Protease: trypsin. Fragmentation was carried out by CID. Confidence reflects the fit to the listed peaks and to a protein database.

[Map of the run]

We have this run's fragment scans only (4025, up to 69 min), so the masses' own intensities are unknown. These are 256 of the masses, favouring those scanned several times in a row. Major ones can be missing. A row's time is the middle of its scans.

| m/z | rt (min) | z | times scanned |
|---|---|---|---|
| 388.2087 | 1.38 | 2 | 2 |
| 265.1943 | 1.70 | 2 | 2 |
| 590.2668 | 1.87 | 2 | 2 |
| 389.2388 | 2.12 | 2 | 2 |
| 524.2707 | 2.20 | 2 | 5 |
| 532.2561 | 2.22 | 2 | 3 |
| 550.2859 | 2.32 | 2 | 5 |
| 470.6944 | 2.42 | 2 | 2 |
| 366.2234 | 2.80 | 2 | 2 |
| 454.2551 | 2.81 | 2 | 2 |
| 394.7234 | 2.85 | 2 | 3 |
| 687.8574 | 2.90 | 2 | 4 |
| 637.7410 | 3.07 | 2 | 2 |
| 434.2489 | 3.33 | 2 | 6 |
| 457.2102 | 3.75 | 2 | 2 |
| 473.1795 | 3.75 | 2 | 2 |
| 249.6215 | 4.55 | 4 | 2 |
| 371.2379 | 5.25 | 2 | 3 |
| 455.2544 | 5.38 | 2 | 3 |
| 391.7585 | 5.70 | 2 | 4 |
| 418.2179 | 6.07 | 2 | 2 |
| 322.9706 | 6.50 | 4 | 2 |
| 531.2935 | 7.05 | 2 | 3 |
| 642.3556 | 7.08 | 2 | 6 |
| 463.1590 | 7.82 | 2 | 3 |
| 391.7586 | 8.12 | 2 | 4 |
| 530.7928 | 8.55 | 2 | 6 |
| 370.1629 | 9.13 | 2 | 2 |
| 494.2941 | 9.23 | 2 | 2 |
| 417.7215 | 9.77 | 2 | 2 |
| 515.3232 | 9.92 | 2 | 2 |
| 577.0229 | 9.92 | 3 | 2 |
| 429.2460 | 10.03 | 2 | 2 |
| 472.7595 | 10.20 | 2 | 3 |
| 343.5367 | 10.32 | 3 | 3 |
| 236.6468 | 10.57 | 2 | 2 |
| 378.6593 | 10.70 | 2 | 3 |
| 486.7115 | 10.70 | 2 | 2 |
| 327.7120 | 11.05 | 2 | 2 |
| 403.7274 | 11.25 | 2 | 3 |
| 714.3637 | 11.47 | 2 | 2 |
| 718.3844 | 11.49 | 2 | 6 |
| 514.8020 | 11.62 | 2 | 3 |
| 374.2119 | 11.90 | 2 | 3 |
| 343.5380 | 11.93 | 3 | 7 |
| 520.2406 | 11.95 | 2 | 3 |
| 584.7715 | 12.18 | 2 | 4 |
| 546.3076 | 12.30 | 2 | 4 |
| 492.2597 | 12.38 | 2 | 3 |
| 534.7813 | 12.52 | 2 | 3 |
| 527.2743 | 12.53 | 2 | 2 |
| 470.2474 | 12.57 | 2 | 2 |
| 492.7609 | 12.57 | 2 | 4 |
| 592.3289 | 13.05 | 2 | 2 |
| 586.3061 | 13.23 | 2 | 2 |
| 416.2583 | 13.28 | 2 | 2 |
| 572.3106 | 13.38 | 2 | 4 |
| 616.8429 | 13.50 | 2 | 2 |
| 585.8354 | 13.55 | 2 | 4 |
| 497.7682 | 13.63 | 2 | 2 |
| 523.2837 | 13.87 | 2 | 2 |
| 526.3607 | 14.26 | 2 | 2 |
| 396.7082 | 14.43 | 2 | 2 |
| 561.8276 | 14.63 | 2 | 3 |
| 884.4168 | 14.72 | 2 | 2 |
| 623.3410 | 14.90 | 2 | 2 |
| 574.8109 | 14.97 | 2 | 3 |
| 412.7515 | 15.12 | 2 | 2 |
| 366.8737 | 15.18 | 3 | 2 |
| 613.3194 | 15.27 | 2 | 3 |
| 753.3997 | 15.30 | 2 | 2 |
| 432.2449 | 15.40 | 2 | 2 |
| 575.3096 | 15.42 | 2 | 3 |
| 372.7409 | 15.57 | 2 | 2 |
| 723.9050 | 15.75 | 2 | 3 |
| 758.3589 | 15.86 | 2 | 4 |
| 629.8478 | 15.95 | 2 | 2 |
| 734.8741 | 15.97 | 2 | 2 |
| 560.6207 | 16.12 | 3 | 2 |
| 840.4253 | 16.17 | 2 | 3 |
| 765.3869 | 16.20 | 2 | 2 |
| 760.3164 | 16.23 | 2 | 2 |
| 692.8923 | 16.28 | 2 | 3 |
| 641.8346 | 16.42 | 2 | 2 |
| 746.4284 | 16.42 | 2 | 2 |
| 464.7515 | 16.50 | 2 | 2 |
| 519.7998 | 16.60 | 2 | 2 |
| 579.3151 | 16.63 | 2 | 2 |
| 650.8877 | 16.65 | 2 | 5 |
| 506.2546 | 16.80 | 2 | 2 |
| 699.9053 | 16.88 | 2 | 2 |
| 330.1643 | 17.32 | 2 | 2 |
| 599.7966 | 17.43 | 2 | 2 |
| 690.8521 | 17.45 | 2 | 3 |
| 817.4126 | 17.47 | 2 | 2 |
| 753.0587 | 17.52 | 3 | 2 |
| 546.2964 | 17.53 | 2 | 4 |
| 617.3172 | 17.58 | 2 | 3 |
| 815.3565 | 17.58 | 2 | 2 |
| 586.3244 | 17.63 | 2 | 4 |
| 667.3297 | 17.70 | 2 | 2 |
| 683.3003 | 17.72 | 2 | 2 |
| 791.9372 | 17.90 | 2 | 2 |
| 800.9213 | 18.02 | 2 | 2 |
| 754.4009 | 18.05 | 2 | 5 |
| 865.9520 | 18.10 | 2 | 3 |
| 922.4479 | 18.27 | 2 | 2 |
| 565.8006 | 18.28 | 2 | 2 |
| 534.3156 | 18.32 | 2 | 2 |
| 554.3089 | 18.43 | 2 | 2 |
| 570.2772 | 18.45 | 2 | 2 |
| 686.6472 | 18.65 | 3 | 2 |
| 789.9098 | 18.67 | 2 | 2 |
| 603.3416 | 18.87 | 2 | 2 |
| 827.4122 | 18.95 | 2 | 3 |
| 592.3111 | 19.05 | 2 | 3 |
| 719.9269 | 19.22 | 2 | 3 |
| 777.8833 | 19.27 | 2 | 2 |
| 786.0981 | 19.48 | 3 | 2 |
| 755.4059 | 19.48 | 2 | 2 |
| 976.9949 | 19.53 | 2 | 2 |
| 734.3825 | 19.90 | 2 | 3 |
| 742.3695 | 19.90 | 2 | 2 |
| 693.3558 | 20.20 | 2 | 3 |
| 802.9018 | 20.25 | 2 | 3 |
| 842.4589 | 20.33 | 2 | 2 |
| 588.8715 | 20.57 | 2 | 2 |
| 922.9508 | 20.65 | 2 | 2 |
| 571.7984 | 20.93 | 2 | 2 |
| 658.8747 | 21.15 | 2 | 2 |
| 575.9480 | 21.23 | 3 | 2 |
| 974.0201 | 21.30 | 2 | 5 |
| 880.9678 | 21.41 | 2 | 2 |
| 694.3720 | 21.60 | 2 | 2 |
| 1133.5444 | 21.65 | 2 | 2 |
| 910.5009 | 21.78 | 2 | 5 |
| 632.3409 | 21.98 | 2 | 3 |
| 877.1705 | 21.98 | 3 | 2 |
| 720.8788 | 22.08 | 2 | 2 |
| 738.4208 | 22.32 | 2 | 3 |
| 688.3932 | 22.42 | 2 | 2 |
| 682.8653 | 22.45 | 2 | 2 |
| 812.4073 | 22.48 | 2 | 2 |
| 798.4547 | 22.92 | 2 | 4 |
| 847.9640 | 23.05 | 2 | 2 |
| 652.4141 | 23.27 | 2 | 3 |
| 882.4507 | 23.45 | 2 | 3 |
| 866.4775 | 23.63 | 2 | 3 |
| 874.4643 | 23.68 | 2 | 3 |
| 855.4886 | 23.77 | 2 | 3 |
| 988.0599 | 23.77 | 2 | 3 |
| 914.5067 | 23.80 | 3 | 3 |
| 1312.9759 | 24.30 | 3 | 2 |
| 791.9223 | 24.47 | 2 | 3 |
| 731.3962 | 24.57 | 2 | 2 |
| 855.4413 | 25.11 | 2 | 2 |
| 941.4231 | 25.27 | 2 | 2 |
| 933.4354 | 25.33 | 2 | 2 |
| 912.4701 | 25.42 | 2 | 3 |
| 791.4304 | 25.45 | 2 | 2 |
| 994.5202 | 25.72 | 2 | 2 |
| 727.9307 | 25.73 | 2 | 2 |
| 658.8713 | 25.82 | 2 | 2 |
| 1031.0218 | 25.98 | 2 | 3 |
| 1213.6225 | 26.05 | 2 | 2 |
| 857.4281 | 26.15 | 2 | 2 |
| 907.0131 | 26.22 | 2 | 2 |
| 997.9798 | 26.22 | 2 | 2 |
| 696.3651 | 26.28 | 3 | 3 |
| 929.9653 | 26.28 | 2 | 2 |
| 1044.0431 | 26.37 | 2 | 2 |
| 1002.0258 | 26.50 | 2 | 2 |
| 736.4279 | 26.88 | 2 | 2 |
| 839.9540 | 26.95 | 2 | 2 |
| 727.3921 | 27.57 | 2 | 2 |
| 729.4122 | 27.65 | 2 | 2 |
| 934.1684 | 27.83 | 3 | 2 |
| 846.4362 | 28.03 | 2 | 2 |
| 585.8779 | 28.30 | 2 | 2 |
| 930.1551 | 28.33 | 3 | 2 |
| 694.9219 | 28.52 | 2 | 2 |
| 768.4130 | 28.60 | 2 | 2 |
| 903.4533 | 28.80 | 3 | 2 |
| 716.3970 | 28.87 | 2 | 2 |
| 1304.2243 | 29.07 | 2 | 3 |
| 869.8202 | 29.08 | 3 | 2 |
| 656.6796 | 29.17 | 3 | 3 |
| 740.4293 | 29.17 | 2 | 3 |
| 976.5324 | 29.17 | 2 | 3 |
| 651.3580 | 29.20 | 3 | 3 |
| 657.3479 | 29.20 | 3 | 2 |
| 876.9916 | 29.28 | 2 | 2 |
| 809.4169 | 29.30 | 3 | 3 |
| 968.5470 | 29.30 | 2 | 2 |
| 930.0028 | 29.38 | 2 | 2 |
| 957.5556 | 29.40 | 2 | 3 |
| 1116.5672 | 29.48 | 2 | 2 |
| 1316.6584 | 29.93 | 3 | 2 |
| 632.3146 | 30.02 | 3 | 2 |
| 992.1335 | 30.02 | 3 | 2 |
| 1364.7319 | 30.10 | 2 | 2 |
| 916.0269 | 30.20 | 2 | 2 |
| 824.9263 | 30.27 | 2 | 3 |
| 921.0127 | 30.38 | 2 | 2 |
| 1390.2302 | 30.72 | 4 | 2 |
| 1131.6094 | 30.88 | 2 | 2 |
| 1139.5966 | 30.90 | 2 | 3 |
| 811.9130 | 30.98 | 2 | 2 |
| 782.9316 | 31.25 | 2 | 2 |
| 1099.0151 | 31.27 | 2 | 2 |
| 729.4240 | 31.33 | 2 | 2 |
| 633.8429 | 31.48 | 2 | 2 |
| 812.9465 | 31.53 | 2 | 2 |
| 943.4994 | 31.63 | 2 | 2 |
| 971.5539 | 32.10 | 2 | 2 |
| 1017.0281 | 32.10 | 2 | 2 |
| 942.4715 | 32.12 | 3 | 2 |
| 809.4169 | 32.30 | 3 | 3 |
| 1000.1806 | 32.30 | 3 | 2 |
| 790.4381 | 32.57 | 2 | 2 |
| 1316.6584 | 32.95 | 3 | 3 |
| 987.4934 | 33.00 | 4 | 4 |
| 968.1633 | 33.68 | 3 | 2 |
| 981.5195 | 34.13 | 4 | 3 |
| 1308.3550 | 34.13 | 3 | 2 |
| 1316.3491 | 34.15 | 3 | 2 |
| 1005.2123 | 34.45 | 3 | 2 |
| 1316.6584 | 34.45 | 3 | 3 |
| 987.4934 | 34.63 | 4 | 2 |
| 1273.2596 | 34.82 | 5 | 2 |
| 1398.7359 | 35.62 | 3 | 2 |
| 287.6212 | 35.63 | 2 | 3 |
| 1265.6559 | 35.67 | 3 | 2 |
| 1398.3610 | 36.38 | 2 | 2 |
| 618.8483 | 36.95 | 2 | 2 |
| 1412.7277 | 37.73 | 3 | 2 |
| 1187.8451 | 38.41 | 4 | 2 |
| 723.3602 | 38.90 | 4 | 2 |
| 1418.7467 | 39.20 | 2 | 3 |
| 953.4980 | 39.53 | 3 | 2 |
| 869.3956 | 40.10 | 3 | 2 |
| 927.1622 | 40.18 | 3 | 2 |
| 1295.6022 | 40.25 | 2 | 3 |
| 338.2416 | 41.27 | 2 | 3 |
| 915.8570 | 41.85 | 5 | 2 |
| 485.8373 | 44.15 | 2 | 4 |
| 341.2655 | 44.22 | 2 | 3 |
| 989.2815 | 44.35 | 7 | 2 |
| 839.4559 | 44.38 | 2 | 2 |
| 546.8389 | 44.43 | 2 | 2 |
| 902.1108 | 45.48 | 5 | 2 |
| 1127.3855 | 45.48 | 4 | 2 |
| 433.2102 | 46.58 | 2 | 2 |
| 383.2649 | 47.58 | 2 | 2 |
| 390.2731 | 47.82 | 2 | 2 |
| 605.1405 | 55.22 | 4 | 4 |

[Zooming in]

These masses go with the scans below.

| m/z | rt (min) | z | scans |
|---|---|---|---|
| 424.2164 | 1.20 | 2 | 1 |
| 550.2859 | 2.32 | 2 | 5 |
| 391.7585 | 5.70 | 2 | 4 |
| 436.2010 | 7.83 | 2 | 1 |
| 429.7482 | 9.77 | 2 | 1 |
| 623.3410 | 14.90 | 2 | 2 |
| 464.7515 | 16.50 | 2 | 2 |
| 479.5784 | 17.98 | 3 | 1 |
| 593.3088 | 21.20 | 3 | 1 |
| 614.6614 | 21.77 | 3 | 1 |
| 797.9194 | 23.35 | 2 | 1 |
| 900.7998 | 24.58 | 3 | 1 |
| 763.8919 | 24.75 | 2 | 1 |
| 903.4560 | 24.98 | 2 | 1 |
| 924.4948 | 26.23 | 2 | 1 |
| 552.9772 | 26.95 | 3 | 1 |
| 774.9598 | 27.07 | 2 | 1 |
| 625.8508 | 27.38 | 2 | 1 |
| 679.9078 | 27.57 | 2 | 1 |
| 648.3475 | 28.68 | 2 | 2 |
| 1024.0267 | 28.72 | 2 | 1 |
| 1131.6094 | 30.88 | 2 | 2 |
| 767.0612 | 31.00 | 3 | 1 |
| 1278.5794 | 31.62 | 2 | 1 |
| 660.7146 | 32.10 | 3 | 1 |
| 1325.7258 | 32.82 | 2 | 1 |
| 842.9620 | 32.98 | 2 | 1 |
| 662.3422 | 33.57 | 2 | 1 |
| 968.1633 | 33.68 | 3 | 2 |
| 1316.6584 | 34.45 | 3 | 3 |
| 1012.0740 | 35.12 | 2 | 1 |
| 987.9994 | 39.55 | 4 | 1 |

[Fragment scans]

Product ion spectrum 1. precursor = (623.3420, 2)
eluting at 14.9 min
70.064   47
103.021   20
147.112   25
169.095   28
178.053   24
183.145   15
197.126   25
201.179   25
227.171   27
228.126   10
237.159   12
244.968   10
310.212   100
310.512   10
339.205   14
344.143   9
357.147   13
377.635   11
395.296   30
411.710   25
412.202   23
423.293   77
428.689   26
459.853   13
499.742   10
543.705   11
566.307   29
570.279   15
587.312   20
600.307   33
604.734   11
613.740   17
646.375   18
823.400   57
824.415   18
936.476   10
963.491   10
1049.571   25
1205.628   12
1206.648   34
Peak assignments: no ion series assigned
Peptide: no peptide assigned

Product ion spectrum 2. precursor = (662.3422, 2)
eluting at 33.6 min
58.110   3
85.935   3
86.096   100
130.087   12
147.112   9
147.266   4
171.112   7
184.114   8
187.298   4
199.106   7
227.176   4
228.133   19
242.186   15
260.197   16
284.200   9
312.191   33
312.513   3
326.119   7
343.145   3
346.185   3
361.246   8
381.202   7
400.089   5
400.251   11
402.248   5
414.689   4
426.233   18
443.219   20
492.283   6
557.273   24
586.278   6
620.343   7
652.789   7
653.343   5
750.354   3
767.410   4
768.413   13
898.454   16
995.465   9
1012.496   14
Peak assignments: 86.10 [immonium L/I] | 130.09 [y1-NH3+] | 147.11 [y1+] | 171.11 [a2+] | 199.11 [b2+] | 227.18 [internal-IL] | 228.13 [internal-LN] | 242.19 [y2-H2O+] | 260.20 [y2+] | 284.20 [a3+] | 312.19 [b3+] | 361.25 [y3+] | 426.23 [b4+] | 492.28 [y4+] | 557.27 [b5+] | 620.34 [y5+] | 653.34 [precursor-H2O++] | 767.41 [y6+] | 898.45 [y7+] | 995.47 [y8-NH3+] | 1012.50 [y8+]
Peptide: [Formyl]-GILNMFQMTIK, probability 90%

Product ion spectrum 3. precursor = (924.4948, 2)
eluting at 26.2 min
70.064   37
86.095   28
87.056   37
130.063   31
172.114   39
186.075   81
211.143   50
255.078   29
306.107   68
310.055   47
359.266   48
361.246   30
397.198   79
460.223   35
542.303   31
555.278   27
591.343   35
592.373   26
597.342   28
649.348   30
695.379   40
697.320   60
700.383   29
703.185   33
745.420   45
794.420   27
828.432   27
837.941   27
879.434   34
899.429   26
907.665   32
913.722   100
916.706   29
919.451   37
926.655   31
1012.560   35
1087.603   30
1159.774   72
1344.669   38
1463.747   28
Peak assignments: no ion series assigned
Peptide: unidentified

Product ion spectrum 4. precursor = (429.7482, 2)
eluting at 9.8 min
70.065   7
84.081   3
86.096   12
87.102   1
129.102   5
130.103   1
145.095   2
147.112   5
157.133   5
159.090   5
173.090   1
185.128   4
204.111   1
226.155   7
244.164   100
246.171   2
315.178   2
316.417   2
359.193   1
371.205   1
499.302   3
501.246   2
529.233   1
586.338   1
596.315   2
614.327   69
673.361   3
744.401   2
Peak assignments: 70.07 [immonium P] | 84.08 [immonium K-NH3] | 86.10 [immonium L/I] | 129.10 [y1-H2O+] | 147.11 [y1+] | 157.13 [a2+] | 159.09 [immonium W] | 185.13 [b2+] | 226.16 [y2-H2O+] | 244.16 [y2+] | 315.18 [internal-WK] | 359.19 [y3+] | 371.21 [b3+] | 499.30 [b4+] | 501.25 [internal-AWKD] | 596.32 [b5-H2O+] | 614.33 [b5+] | 673.36 [y5+] | 744.40 [y6+]
Peptide: IAWKDPK with an M+1 precursor, probability 85%

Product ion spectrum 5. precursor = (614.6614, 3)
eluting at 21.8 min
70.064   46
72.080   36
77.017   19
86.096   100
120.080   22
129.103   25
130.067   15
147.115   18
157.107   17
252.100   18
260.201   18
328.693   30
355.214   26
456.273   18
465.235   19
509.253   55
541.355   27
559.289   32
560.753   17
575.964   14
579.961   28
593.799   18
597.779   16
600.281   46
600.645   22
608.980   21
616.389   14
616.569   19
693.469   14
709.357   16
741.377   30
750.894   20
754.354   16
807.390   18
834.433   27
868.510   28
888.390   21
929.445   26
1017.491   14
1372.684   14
Peak assignments: no ion series assigned
Peptide: unassigned

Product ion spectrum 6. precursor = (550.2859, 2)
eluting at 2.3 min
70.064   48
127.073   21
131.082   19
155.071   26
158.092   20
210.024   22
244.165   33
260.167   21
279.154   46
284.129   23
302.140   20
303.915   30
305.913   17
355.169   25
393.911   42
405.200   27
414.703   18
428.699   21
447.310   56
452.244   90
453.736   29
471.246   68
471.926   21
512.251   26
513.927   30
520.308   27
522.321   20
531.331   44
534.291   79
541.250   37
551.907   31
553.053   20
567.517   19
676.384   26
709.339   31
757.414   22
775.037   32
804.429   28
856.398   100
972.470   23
Peak assignments: 70.06 [immonium P] | 131.08 [a2+] | 244.17 [y2+] | 355.17 [b6++] | 428.70 [b7++] | 471.25 [y7++] | 709.34 [b6+] | 804.43 [y6+] | 856.40 [b7+]
Peptide: SAHRQEFPK, probability 98%

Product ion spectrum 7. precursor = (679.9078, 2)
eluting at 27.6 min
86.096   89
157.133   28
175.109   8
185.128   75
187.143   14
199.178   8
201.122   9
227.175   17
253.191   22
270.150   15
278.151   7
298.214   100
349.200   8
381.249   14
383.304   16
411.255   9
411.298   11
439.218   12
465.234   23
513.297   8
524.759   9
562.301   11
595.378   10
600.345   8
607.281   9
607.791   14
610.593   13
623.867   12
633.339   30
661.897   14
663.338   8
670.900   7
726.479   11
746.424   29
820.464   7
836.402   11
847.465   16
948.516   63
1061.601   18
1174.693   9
Peak assignments: 86.10 [immonium L/I] | 157.13 [a2+] | 185.13 [b2+] | 199.18 [internal-LI-CO] | 227.18 [internal-LI] | 278.15 [y2+] | 298.21 [b3+] | 383.30 [a4+] | 411.30 [b4+] | 562.30 [y5+] | 595.38 [b6-H2O+] | 633.34 [y6+] | 670.90 [precursor-H2O++] | 726.48 [b7+] | 746.42 [y7+] | 847.47 [y8+] | 948.52 [y9+] | 1061.60 [y10+] | 1174.69 [y11+]
Peptide: LALITTIANVAMK, probability 99%

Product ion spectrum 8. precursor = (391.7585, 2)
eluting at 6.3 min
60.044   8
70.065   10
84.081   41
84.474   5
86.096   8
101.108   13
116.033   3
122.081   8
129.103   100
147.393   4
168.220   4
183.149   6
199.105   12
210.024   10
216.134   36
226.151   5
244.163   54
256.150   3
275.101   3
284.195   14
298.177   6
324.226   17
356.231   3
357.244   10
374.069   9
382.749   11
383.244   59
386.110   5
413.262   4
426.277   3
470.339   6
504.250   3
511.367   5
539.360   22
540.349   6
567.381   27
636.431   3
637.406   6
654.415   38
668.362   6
Peak assignments: 60.04 [immonium S] | 70.07 [immonium P] | 84.08 [immonium K-NH3] | 86.10 [immonium L/I] | 101.11 [a1+] | 129.10 [y1-H2O+] | 199.11 [b2-NH3+] | 216.13 [b2+] | 244.16 [y2+] | 284.20 [y5++] | 298.18 [internal-SPI] | 324.23 [internal-PIL] | 357.24 [y3+] | 382.75 [precursor-H2O++] | 383.24 [precursor-NH3++] | 426.28 [b4+] | 470.34 [y4+] | 539.36 [b5+] | 567.38 [y5+] | 654.42 [y6+]
Peptide: KSPILPK, probability 98%

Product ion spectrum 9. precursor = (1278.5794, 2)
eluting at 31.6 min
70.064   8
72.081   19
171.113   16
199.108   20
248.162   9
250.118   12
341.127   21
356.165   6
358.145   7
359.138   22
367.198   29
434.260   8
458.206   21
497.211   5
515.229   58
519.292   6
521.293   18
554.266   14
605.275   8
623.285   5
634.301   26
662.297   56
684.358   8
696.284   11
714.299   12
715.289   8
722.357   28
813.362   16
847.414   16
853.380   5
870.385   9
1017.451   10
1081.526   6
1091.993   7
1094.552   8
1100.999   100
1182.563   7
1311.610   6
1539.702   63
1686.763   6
Peak assignments: 70.06 [immonium P] | 72.08 [immonium V] | 171.11 [internal-PT-CO] | 199.11 [internal-PT] | 248.16 [y2+] | 341.13 [internal-PTC[Carbamidomethyl]-H2O] | 356.17 [b3+] | 358.15 [internal-PME] | 359.14 [internal-PTC[Carbamidomethyl]] | 434.26 [y4+] | 458.21 [internal-VPTC[Carbamidomethyl]] | 515.23 [internal-PTC[Carbamidomethyl]VG] | 521.29 [y5+] | 554.27 [b5+] | 662.30 [internal-PTC[Carbamidomethyl]VGF] | 684.36 [y6+] | 696.28 [b6-H2O+] | 714.30 [b6+] | 813.36 [b7+] | 847.41 [y7+] | 870.39 [b8+] | 1017.45 [b9+] | 1081.53 [y9+] | 1091.99 [y19-H2O++] | 1101.00 [y19++] | 1182.56 [y10+] | 1311.61 [y11+] | 1539.70 [y13+] | 1686.76 [y14+]
Peptide: C[Pyro-carbamidomethyl]IVPTC[Carbamidomethyl]VGFPMETSFYYSSVTK, probability 70%

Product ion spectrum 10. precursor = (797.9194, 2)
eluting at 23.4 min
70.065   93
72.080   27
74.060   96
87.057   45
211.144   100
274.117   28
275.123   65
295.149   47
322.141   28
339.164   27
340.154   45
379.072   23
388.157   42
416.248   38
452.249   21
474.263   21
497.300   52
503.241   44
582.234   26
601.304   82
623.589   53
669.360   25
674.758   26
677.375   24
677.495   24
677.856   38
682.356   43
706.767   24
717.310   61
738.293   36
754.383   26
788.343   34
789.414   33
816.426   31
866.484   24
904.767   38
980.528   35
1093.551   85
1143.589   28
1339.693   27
Peak assignments: 70.07 [immonium P] | 72.08 [immonium V] | 87.06 [immonium N] | 322.14 [b3-NH3+] | 339.16 [b3+] | 452.25 [b4+] | 677.38 [y12++] | 682.36 [y6+] | 789.41 [precursor-NH3++] | 866.48 [y8+] | 980.53 [y9+] | 1143.59 [y10+]
Peptide: [Formyl]-NVPLYNAIGEHALR, probability 35%

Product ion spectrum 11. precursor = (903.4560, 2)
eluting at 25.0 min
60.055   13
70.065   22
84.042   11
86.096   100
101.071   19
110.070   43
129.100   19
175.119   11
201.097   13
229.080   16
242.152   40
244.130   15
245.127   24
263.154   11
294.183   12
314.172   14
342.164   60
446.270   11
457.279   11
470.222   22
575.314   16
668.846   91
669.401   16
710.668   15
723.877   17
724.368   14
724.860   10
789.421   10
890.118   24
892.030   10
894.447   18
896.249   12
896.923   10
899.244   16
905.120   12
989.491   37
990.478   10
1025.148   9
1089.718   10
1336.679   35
Peak assignments: 70.07 [immonium P] | 86.10 [immonium L/I] | 101.07 [immonium Q] | 110.07 [immonium H] | 175.12 [y1+] | 229.08 [b2+] | 245.13 [y2-NH3+] | 314.17 [a3+] | 342.16 [b3+] | 446.27 [y4+] | 470.22 [b4+] | 575.31 [y5+] | 668.85 [y12++] | 723.88 [y13-H2O++] | 724.37 [y13-NH3++] | 789.42 [y14++] | 894.45 [precursor-H2O++] | 989.49 [y9+] | 1336.68 [y12+]
Peptide: [Formyl]-EALQPIHDLADEAISR, probability 40%

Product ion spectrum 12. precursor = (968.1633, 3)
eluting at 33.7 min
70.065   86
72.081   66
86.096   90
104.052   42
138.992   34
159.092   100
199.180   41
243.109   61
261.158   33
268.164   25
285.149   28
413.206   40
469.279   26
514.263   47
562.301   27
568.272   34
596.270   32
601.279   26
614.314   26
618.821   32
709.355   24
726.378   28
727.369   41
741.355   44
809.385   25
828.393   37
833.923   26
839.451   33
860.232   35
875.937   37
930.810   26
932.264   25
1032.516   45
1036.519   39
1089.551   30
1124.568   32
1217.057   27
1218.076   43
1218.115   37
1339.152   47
Peak assignments: 70.07 [immonium P] | 72.08 [immonium V] | 86.10 [immonium L/I] | 104.05 [immonium M] | 159.09 [immonium W] | 199.18 [a2+] | 243.11 [internal-GGQ] | 261.16 [y2+] | 469.28 [b5+] | 601.28 [internal-PWMVS] | 618.82 [y10++] | 709.36 [b8-NH3+] | 726.38 [b8+] | 809.39 [y6+] | 839.45 [b9+] | 1032.52 [y17++] | 1036.52 [y8+] | 1124.57 [y19++]
Peptide: IIGGQDAALGAWPWMVSLQVFTYHNK, probability 90%

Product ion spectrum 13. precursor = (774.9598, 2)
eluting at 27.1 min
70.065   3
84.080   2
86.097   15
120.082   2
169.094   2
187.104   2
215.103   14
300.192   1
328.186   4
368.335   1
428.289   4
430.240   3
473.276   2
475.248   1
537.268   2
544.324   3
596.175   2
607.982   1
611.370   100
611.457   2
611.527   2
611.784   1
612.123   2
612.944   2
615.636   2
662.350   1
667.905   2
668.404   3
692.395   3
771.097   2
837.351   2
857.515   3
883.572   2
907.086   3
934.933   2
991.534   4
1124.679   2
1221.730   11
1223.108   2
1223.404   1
Peak assignments: 70.07 [immonium P] | 86.10 [immonium L/I] | 187.10 [a2+] | 215.10 [b2+] | 300.19 [a3+] | 328.19 [b3+] | 473.28 [y4+] | 544.32 [y5+] | 611.37 [y12++] | 667.91 [y13++] | 668.40 [y13++ M+1] | 692.40 [b7+] | 857.52 [y8+] | 1124.68 [y11+] | 1221.73 [y12+]
Peptide: DVIPPGITIVAQAVR, probability 90%

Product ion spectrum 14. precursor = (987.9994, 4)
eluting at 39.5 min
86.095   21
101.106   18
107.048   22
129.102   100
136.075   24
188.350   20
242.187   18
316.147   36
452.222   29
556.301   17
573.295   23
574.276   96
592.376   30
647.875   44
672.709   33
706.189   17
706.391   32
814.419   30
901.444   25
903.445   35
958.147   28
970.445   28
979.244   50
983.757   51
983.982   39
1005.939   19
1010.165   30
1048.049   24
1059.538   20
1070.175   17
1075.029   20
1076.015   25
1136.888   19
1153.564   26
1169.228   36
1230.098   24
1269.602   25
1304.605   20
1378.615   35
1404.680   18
Peak assignments: no ion series assigned
Peptide: none found

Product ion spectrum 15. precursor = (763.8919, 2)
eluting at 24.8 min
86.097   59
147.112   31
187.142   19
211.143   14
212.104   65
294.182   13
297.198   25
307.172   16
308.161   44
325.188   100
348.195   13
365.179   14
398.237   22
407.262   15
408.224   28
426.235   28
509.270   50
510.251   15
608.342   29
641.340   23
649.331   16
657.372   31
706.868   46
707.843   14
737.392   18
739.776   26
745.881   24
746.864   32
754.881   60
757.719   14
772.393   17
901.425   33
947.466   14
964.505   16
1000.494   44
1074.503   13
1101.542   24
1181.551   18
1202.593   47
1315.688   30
Peak assignments: 86.10 [immonium L/I] | 147.11 [y1+] | 211.14 [internal-PL] | 212.10 [b2+] | 294.18 [y2+] | 307.17 [b3-H2O+] | 308.16 [b3-NH3+] | 325.19 [b3+] | 398.24 [a4+] | 407.26 [y3+] | 408.22 [b4-H2O+] | 426.24 [b4+] | 509.27 [b5-H2O+] | 510.25 [b5-NH3+] | 608.34 [b6-H2O+] | 649.33 [y11-H2O++] | 657.37 [y5+] | 706.87 [y12++] | 737.39 [b7-H2O+] | 754.88 [precursor-H2O++] | 772.39 [y6+] | 901.43 [y7+] | 1000.49 [y8+] | 1101.54 [y9+] | 1202.59 [y10+] | 1315.69 [y11+]
Peptide: NPLTTVEDSYLFK, probability 99%

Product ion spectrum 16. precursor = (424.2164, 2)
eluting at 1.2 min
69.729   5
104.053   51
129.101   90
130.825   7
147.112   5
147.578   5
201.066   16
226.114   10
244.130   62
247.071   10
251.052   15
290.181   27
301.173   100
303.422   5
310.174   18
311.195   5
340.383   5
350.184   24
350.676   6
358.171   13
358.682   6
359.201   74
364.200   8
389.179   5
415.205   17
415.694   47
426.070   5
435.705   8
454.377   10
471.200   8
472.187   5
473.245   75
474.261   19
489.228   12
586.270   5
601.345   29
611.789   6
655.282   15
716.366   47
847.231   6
Peak assignments: 104.05 [immonium M] | 201.07 [b2-H2O+] | 350.18 [y6-NH3++] | 359.20 [y3+] | 415.21 [precursor-H2O++] | 415.69 [precursor-NH3++] | 471.20 [b4-H2O+] | 472.19 [b4-NH3+] | 473.25 [y4+] | 489.23 [b4+] | 586.27 [b5+] | 655.28 [b6-H2O+] | 716.37 [y6+]
Peptide: MSRNPSR, probability 90%

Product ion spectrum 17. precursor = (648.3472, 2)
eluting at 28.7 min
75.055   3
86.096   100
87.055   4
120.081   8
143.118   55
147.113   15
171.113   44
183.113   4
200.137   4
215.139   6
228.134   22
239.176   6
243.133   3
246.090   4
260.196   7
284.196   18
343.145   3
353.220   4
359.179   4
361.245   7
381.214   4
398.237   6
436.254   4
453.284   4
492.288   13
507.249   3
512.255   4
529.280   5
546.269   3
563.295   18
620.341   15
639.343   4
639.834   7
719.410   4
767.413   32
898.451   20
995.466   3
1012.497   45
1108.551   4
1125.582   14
Against scan 2, this peptide measures about 27.99 Da lighter. Shared peaks include scan 2's y1+, y2+, y3+, y4+, y5+, y6+, y7+ and y8+. Shifted by that mass: that scan's b2+ to 171.11, b3+ to 284.20, b4+ to 398.24, b5+ to 529.28.
Peak assignments: 86.10 [immonium L/I] | 87.06 [immonium N] | 120.08 [immonium F] | 143.12 [a2+] | 147.11 [y1+] | 171.11 [b2+] | 215.14 [internal-TI] | 228.13 [internal-LN] | 246.09 [internal-NM] | 260.20 [y2+] | 284.20 [b3+] | 361.25 [y3+] | 381.21 [b4-NH3+] | 398.24 [b4+] | 492.29 [y4+] | 512.26 [b5-NH3+] | 529.28 [b5+] | 563.30 [y9++] | 620.34 [y5+] | 639.34 [precursor-H2O++] | 639.83 [precursor-NH3++] | 767.41 [y6+] | 898.45 [y7+] | 995.47 [y8-NH3+] | 1012.50 [y8+] | 1108.55 [y9-NH3+] | 1125.58 [y9+]
Peptide: GILNMFQMTIK, probability 99%

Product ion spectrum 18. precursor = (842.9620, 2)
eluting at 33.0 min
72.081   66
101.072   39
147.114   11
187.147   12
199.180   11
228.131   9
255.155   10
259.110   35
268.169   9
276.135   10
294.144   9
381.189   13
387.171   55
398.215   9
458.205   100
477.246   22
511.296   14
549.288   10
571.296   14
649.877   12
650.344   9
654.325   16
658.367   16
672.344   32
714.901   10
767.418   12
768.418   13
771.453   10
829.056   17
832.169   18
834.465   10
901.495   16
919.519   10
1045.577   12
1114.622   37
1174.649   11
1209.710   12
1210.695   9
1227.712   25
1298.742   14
Peak assignments: 72.08 [immonium V] | 101.07 [immonium Q] | 147.11 [y1+] | 259.11 [b2+] | 381.19 [y3-NH3+] | 387.17 [b3+] | 398.22 [y3+] | 458.21 [b4+] | 511.30 [y4+] | 571.30 [b5+] | 649.88 [y11++] | 654.33 [b6-H2O+] | 658.37 [y5+] | 672.34 [b6+] | 767.42 [b7-H2O+] | 771.45 [y6+] | 1114.62 [y9+] | 1209.71 [y10-H2O+] | 1210.70 [y10-NH3+] | 1227.71 [y10+] | 1298.74 [y11+]
Peptide: [Formyl]-MVQAITLEIFLNHK, probability 90%

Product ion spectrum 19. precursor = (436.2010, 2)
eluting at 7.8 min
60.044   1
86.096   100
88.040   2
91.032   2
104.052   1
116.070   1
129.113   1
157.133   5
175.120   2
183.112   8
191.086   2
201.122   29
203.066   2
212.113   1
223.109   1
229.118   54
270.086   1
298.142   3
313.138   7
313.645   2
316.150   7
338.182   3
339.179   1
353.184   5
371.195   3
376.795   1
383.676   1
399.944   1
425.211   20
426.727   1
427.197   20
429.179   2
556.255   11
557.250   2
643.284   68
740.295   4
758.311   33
Peak assignments: 60.04 [immonium S] | 86.10 [immonium L/I] | 88.04 [immonium D] | 104.05 [immonium M] | 129.11 [immonium R] | 175.12 [y1+] | 201.12 [a2+] | 203.07 [internal-DS] | 229.12 [b2+] | 298.14 [b3-H2O+] | 313.14 [y5-H2O++] | 316.15 [b3+] | 338.18 [y2+] | 425.21 [y3+] | 427.20 [precursor-H2O++] | 429.18 [b4-H2O+] | 556.26 [y4+] | 643.28 [y5+] | 740.30 [y6-H2O+] | 758.31 [y6+]
Peptide: LDSMSYR, probability 99%

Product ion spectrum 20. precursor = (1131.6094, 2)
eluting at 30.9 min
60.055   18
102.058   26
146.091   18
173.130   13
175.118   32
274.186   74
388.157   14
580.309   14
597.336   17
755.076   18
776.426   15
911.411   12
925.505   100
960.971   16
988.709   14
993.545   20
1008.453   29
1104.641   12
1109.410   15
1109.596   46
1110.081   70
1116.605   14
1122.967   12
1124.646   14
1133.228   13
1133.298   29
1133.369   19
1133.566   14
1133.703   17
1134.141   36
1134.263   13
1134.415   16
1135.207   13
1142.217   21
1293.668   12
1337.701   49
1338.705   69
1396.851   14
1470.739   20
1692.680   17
Peak assignments: 173.13 [a2+] | 175.12 [y1+] | 274.19 [y2+] | 580.31 [y5-NH3+] | 597.34 [y5+] | 925.51 [y8+] | 1337.70 [b12+] | 1338.71 [b12+ M+1] | 1470.74 [y13-NH3+]
Peptide: TVQGYLIQILADQSLPPEVR with a sodium ion in place of a proton (+21.982 Da); the site is not settled, probability 35%

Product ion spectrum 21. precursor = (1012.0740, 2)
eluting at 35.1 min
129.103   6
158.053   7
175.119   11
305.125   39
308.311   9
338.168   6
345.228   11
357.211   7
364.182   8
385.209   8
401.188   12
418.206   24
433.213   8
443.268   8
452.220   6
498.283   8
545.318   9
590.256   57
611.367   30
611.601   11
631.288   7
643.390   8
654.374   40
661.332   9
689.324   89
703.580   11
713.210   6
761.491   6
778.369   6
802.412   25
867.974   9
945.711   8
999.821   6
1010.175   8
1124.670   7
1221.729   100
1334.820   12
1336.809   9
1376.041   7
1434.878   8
Against scan 13, the neutral mass is about 474.23 Da heavier. Recurring here: that scan's y11+, y12+ and y12++. Moved by the same mass: that scan's b2+ to 689.32 (b6+ here), b3+ to 802.41 (b7+ here).
Peak assignments: 175.12 [y1+] | 305.13 [b2+] | 345.23 [y3+] | 385.21 [internal-LGDV] | 401.19 [b3-NH3+] | 418.21 [b3+] | 590.26 [b5+] | 611.37 [y12++] | 643.39 [y6+] | 661.33 [a6+] | 689.32 [b6+] | 802.41 [b7+] | 1124.67 [y11+] | 1221.73 [y12+] | 1334.82 [y13+]
Peptide: [Carbamyl]-NFLGDVIPPGITIVAQAVR, probability 90%

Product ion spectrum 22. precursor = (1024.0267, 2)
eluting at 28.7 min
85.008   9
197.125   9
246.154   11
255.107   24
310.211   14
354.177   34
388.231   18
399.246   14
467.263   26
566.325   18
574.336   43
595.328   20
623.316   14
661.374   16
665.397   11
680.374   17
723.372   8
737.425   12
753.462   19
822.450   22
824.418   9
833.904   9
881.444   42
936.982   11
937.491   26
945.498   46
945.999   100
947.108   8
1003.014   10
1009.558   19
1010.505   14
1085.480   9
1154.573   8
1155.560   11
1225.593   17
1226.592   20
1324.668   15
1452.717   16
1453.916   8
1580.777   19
Peak assignments: 255.11 [b2+] | 310.21 [internal-PVL] | 354.18 [b3+] | 388.23 [y3+] | 467.26 [b4+] | 574.34 [y5+] | 595.33 [b5+] | 661.37 [y6+] | 665.40 [internal-PVLQQV] | 723.37 [b6+] | 822.45 [b7+] | 824.42 [y7+] | 881.44 [y8+] | 936.98 [y17-NH3++] | 945.50 [y17++] | 946.00 [y17++ M+1] | 1154.57 [y10+] | 1225.59 [y11+] | 1226.59 [y11+ M+1] | 1324.67 [y12+] | 1452.72 [y13+] | 1580.78 [y14+]
Peptide: [Carbamyl]-NPVLQQVAC[Carbamidomethyl]LGYSSVVNR, probability 90%

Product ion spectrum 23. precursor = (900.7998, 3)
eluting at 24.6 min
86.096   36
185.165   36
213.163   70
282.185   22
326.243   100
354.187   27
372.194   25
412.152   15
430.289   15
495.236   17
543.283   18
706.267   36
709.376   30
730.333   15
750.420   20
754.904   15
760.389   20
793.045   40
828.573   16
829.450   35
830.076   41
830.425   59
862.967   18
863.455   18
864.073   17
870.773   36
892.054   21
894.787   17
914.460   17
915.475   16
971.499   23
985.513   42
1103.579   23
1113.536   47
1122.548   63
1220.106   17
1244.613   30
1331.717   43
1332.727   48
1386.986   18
Peak assignments: 86.10 [immonium L/I] | 185.17 [a2+] | 213.16 [b2+] | 326.24 [b3+] | 372.19 [y4-H2O+] | 754.90 [y13++] | 760.39 [y7+] | 830.08 [y22+++] | 894.79 [precursor-H2O+++] | 914.46 [b16++] | 1113.54 [y20-H2O++] | 1122.55 [y20++] | 1220.11 [b22++] | 1244.61 [y22++]
Peptide: IVLMPVHTDADIDKIQLEIQAGSR with a potassium ion in place of a proton (+37.956 Da) (unlocalised), probability 40%

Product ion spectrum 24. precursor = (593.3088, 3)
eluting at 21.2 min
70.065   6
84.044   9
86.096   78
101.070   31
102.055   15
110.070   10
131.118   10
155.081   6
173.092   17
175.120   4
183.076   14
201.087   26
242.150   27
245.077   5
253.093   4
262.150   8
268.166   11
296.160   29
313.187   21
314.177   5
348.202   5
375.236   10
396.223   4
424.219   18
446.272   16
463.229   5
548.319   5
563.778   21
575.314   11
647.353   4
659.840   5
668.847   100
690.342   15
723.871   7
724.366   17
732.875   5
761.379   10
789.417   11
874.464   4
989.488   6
Peak assignments: 70.07 [immonium P] | 84.04 [immonium E-H2O] | 86.10 [immonium L/I] | 101.07 [immonium Q] | 102.06 [a1+] | 110.07 [immonium H] | 173.09 [a2+] | 175.12 [y1+] | 183.08 [b2-H2O+] | 201.09 [b2+] | 242.15 [internal-LQ] | 245.08 [internal-DE] | 253.09 [internal-HD] | 262.15 [y2+] | 296.16 [b3-H2O+] | 313.19 [internal-ALQ] | 348.20 [internal-PIH] | 375.24 [y3+] | 424.22 [b4-H2O+] | 446.27 [y4+] | 463.23 [internal-PIHD] | 563.78 [y10++] | 575.31 [y5+] | 647.35 [internal-PIHDLA] | 659.84 [y12-H2O++] | 668.85 [y12++] | 690.34 [y6+] | 723.87 [y13-H2O++] | 724.37 [y13-NH3++] | 732.88 [y13++] | 761.38 [y7+] | 874.46 [y8+] | 989.49 [y9+]
Peptide: EALQPIHDLADEAISR, probability 99%

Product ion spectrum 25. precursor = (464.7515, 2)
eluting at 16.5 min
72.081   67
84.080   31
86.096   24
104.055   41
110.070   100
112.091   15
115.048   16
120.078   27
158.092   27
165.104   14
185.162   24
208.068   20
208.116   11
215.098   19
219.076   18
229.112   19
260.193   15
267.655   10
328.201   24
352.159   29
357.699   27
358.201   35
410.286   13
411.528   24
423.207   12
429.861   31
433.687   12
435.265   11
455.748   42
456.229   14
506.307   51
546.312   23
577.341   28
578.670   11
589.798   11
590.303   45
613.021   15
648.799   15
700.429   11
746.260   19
Peak assignments: 72.08 [immonium V] | 86.10 [immonium L/I] | 110.07 [immonium H] | 120.08 [immonium F] | 158.09 [y1-NH3+] | 215.10 [b2+] | 352.16 [b3+] | 357.70 [y6++] | 423.21 [b4+] | 435.27 [y3+] | 455.75 [precursor-H2O++] | 456.23 [precursor-NH3++] | 506.31 [y4+] | 577.34 [y5+]
Peptide: [Formyl]-SVHAAFIR, probability 85%

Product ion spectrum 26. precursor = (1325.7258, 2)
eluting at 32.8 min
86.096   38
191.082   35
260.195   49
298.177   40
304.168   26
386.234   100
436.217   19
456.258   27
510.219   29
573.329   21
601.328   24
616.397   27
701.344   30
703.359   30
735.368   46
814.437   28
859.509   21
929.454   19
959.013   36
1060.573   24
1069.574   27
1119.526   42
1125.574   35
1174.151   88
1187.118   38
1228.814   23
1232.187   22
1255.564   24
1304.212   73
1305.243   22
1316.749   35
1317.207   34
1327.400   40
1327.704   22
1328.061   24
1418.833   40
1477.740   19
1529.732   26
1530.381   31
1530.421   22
Peak assignments: 86.10 [immonium L/I] | 191.08 [b1+] | 260.20 [y2+] | 298.18 [internal-PIS] | 304.17 [b2+] | 601.33 [b5+] | 616.40 [y6+] | 859.51 [y16++] | 1060.57 [y21-NH3++] | 1119.53 [b11+] | 1174.15 [y23++] | 1187.12 [b23-H2O++] | 1317.21 [precursor-NH3++] | 1418.83 [y13+]
Peptide: [Carbamyl]-FLPISSSSAADIPVHIQIDAITALK, probability 40%

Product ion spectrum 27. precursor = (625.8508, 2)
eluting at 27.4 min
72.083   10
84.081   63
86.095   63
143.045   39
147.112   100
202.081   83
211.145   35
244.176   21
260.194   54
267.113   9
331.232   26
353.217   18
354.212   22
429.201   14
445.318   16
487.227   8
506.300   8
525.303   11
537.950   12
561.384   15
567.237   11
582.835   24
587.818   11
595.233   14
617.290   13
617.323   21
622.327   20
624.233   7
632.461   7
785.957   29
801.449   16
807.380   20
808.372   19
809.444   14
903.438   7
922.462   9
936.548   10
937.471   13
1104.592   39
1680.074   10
Peak assignments: 72.08 [immonium V] | 84.08 [immonium K-NH3] | 86.10 [immonium L/I] | 147.11 [y1+] | 202.08 [b2+] | 260.19 [y2+] | 331.23 [y3+] | 567.24 [a5+] | 595.23 [b5+] | 807.38 [b7+] | 903.44 [b8-NH3+] | 936.55 [y8+] | 1104.59 [b10+]
Peptide: SNIEEVLLALK and a sodium ion in place of a proton (+21.982 Da), position not fixed by the fragments, probability 90%

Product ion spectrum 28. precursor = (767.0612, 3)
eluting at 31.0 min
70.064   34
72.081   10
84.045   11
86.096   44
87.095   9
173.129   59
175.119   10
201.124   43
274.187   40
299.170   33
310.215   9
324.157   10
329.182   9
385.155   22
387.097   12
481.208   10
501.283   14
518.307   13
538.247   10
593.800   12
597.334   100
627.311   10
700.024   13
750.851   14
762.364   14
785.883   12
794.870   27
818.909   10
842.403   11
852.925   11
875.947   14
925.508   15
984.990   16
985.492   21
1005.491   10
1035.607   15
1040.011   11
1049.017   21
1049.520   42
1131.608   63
Peak assignments: no ion series assigned
Peptide: no peptide assigned

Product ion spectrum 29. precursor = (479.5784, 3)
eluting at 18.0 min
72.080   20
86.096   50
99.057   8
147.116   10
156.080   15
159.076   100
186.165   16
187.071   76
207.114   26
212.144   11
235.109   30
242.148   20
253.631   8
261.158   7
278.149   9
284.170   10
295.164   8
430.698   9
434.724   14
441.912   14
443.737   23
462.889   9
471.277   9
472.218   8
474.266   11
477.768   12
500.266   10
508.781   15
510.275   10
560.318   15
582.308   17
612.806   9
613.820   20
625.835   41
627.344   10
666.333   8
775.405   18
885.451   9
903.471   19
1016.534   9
Peak assignments: 86.10 [immonium L/I] | 159.08 [a2+] | 187.07 [b2+] | 207.11 [internal-SF-CO] | 235.11 [internal-SF] | 242.15 [internal-IQ] | 261.16 [internal-FI] | 284.17 [y2+] | 500.27 [y8-NH3++] | 508.78 [y8++] | 560.32 [y4+] | 582.31 [y9++] | 625.84 [y10++] | 775.41 [y6+] | 885.45 [y7-H2O+] | 903.47 [y7+] | 1016.53 [y8+]
Peptide: DASFIQNTYLHK, probability 99%

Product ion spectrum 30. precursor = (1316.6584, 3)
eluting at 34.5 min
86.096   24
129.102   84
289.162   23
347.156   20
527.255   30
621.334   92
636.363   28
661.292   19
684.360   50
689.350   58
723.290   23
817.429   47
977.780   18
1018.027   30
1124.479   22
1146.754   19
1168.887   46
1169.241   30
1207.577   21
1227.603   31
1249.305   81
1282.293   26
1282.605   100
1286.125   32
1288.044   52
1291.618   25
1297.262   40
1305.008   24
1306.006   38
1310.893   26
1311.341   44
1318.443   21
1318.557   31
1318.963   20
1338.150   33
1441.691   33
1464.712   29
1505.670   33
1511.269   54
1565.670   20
Peak assignments: 86.10 [immonium L/I] | 621.33 [b11++] | 689.35 [y6+] | 817.43 [y7+] | 1227.60 [b22++] | 1249.31 [y33+++] | 1282.61 [b23-H2O++] | 1291.62 [b23++] | 1464.71 [y26-NH3++]
Peptide: SDLKPSLYVHTVATMGVNTEYFQHAVEIQGEVQTR, probability 60%

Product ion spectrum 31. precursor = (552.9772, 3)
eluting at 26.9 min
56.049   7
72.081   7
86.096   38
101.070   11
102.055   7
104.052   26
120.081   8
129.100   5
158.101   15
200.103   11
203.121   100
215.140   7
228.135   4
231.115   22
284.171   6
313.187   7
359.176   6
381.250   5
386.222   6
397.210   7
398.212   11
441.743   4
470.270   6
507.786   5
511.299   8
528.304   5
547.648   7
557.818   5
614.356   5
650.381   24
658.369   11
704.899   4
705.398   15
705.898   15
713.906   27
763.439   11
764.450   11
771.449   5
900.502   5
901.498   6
Against scan 18, this peptide measures about 28.00 Da lighter. Recurring here: scan 18's y3+, y4+, y5+ and y6+. Moved by the same mass: that scan's b2+ to 231.12, b3+ to 359.18.
Peak assignments: 72.08 [immonium V] | 86.10 [immonium L/I] | 101.07 [immonium Q] | 102.06 [immonium E] | 104.05 [immonium M] | 120.08 [immonium F] | 200.10 [internal-QA] | 203.12 [a2+] | 215.14 [internal-IT] | 228.14 [internal-VQ] | 231.12 [b2+] | 284.17 [y2+] | 313.19 [internal-QAI] | 359.18 [b3+] | 386.22 [y6++] | 398.21 [y3+] | 441.74 [y7-H2O++] | 511.30 [y4+] | 557.82 [y9++] | 614.36 [y10++] | 658.37 [y5+] | 704.90 [y12-H2O++] | 705.40 [y12-NH3++] | 705.90 [y12-NH3++ M+1] | 713.91 [y12++] | 763.44 [y13++] | 771.45 [y6+] | 900.50 [y7+] | 901.50 [y7+ M+1]
Peptide: MVQAITLEIFLNHK, probability 99%

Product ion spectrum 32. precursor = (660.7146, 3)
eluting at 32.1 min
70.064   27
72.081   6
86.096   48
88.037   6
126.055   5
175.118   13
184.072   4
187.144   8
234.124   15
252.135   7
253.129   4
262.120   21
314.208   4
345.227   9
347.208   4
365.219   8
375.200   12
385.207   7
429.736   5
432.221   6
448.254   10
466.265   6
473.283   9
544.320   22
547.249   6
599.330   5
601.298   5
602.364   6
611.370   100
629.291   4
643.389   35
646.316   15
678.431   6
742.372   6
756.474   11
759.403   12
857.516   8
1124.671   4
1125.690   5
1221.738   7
Against scan 21, this peptide measures about 43.01 Da lighter. Shared peaks include that scan's y1+, y3+, y6+, y11+, y12+ and y12++. Shifted by that mass: that scan's b2+ to 262.12, b3+ to 375.20, b5+ to 547.25, b6+ to 646.32, b7+ to 759.40.
Peak assignments: 70.06 [immonium P] | 72.08 [immonium V] | 86.10 [immonium L/I] | 175.12 [y1+] | 234.12 [a2+] | 252.14 [internal-PPG] | 262.12 [b2+] | 314.21 [internal-TIV] | 345.23 [y3+] | 347.21 [a3+] | 365.22 [internal-IPPG] | 375.20 [b3+] | 385.21 [internal-LGDV] | 432.22 [b4+] | 466.27 [internal-PPGIT] | 473.28 [y4+] | 544.32 [y5+] | 547.25 [b5+] | 602.36 [y12-H2O++] | 611.37 [y12++] | 629.29 [b6-NH3+] | 643.39 [y6+] | 646.32 [b6+] | 742.37 [b7-NH3+] | 756.47 [y7+] | 759.40 [b7+] | 857.52 [y8+] | 1124.67 [y11+] | 1221.74 [y12+]
Peptide: NFLGDVIPPGITIVAQAVR, probability 99%

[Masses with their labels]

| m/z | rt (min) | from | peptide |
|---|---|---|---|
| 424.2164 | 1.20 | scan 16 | MSRNPSR |
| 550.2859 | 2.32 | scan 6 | SAHRQEFPK |
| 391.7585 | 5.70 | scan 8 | KSPILPK |
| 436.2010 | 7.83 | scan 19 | LDSMSYR |
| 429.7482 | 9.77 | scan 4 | IAWKDPK with an M+1 precursor |
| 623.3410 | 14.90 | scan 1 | not assigned |
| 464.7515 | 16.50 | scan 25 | [Formyl]-SVHAAFIR |
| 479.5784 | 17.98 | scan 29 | DASFIQNTYLHK |
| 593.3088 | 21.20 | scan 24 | EALQPIHDLADEAISR |
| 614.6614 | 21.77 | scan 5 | not assigned |
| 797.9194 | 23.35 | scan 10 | [Formyl]-NVPLYNAIGEHALR (only a guess) |
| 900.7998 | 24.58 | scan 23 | IVLMPVHTDADIDKIQLEIQAGSR with a potassium ion in place of a proton (+37.956 Da); the site is not settled (only a guess) |
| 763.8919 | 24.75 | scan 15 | NPLTTVEDSYLFK |
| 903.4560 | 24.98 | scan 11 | [Formyl]-EALQPIHDLADEAISR (only a guess) |
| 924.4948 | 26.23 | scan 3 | not assigned |
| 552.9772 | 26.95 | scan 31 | MVQAITLEIFLNHK |
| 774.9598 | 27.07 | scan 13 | DVIPPGITIVAQAVR |
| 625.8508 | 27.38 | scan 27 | SNIEEVLLALK, carrying a sodium ion in place of a proton (+21.982 Da) at an undetermined site |
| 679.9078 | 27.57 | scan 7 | LALITTIANVAMK |
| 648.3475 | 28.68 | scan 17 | GILNMFQMTIK |
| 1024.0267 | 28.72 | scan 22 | [Carbamyl]-NPVLQQVAC[Carbamidomethyl]LGYSSVVNR |
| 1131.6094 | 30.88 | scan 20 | TVQGYLIQILADQSLPPEVR, carrying a sodium ion in place of a proton (+21.982 Da) at an undetermined site (only a guess) |
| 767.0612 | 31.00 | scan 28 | not assigned |
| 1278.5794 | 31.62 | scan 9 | C[Pyro-carbamidomethyl]IVPTC[Carbamidomethyl]VGFPMETSFYYSSVTK (uncertain) |
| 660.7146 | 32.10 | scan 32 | NFLGDVIPPGITIVAQAVR |
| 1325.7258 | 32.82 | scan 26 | [Carbamyl]-FLPISSSSAADIPVHIQIDAITALK (only a guess) |
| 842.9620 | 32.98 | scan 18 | [Formyl]-MVQAITLEIFLNHK |
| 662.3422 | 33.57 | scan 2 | [Formyl]-GILNMFQMTIK |
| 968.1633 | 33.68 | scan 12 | IIGGQDAALGAWPWMVSLQVFTYHNK |
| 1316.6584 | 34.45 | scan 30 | SDLKPSLYVHTVATMGVNTEYFQHAVEIQGEVQTR (uncertain) |
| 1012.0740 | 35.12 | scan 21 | [Carbamyl]-NFLGDVIPPGITIVAQAVR |
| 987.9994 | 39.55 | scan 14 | not assigned |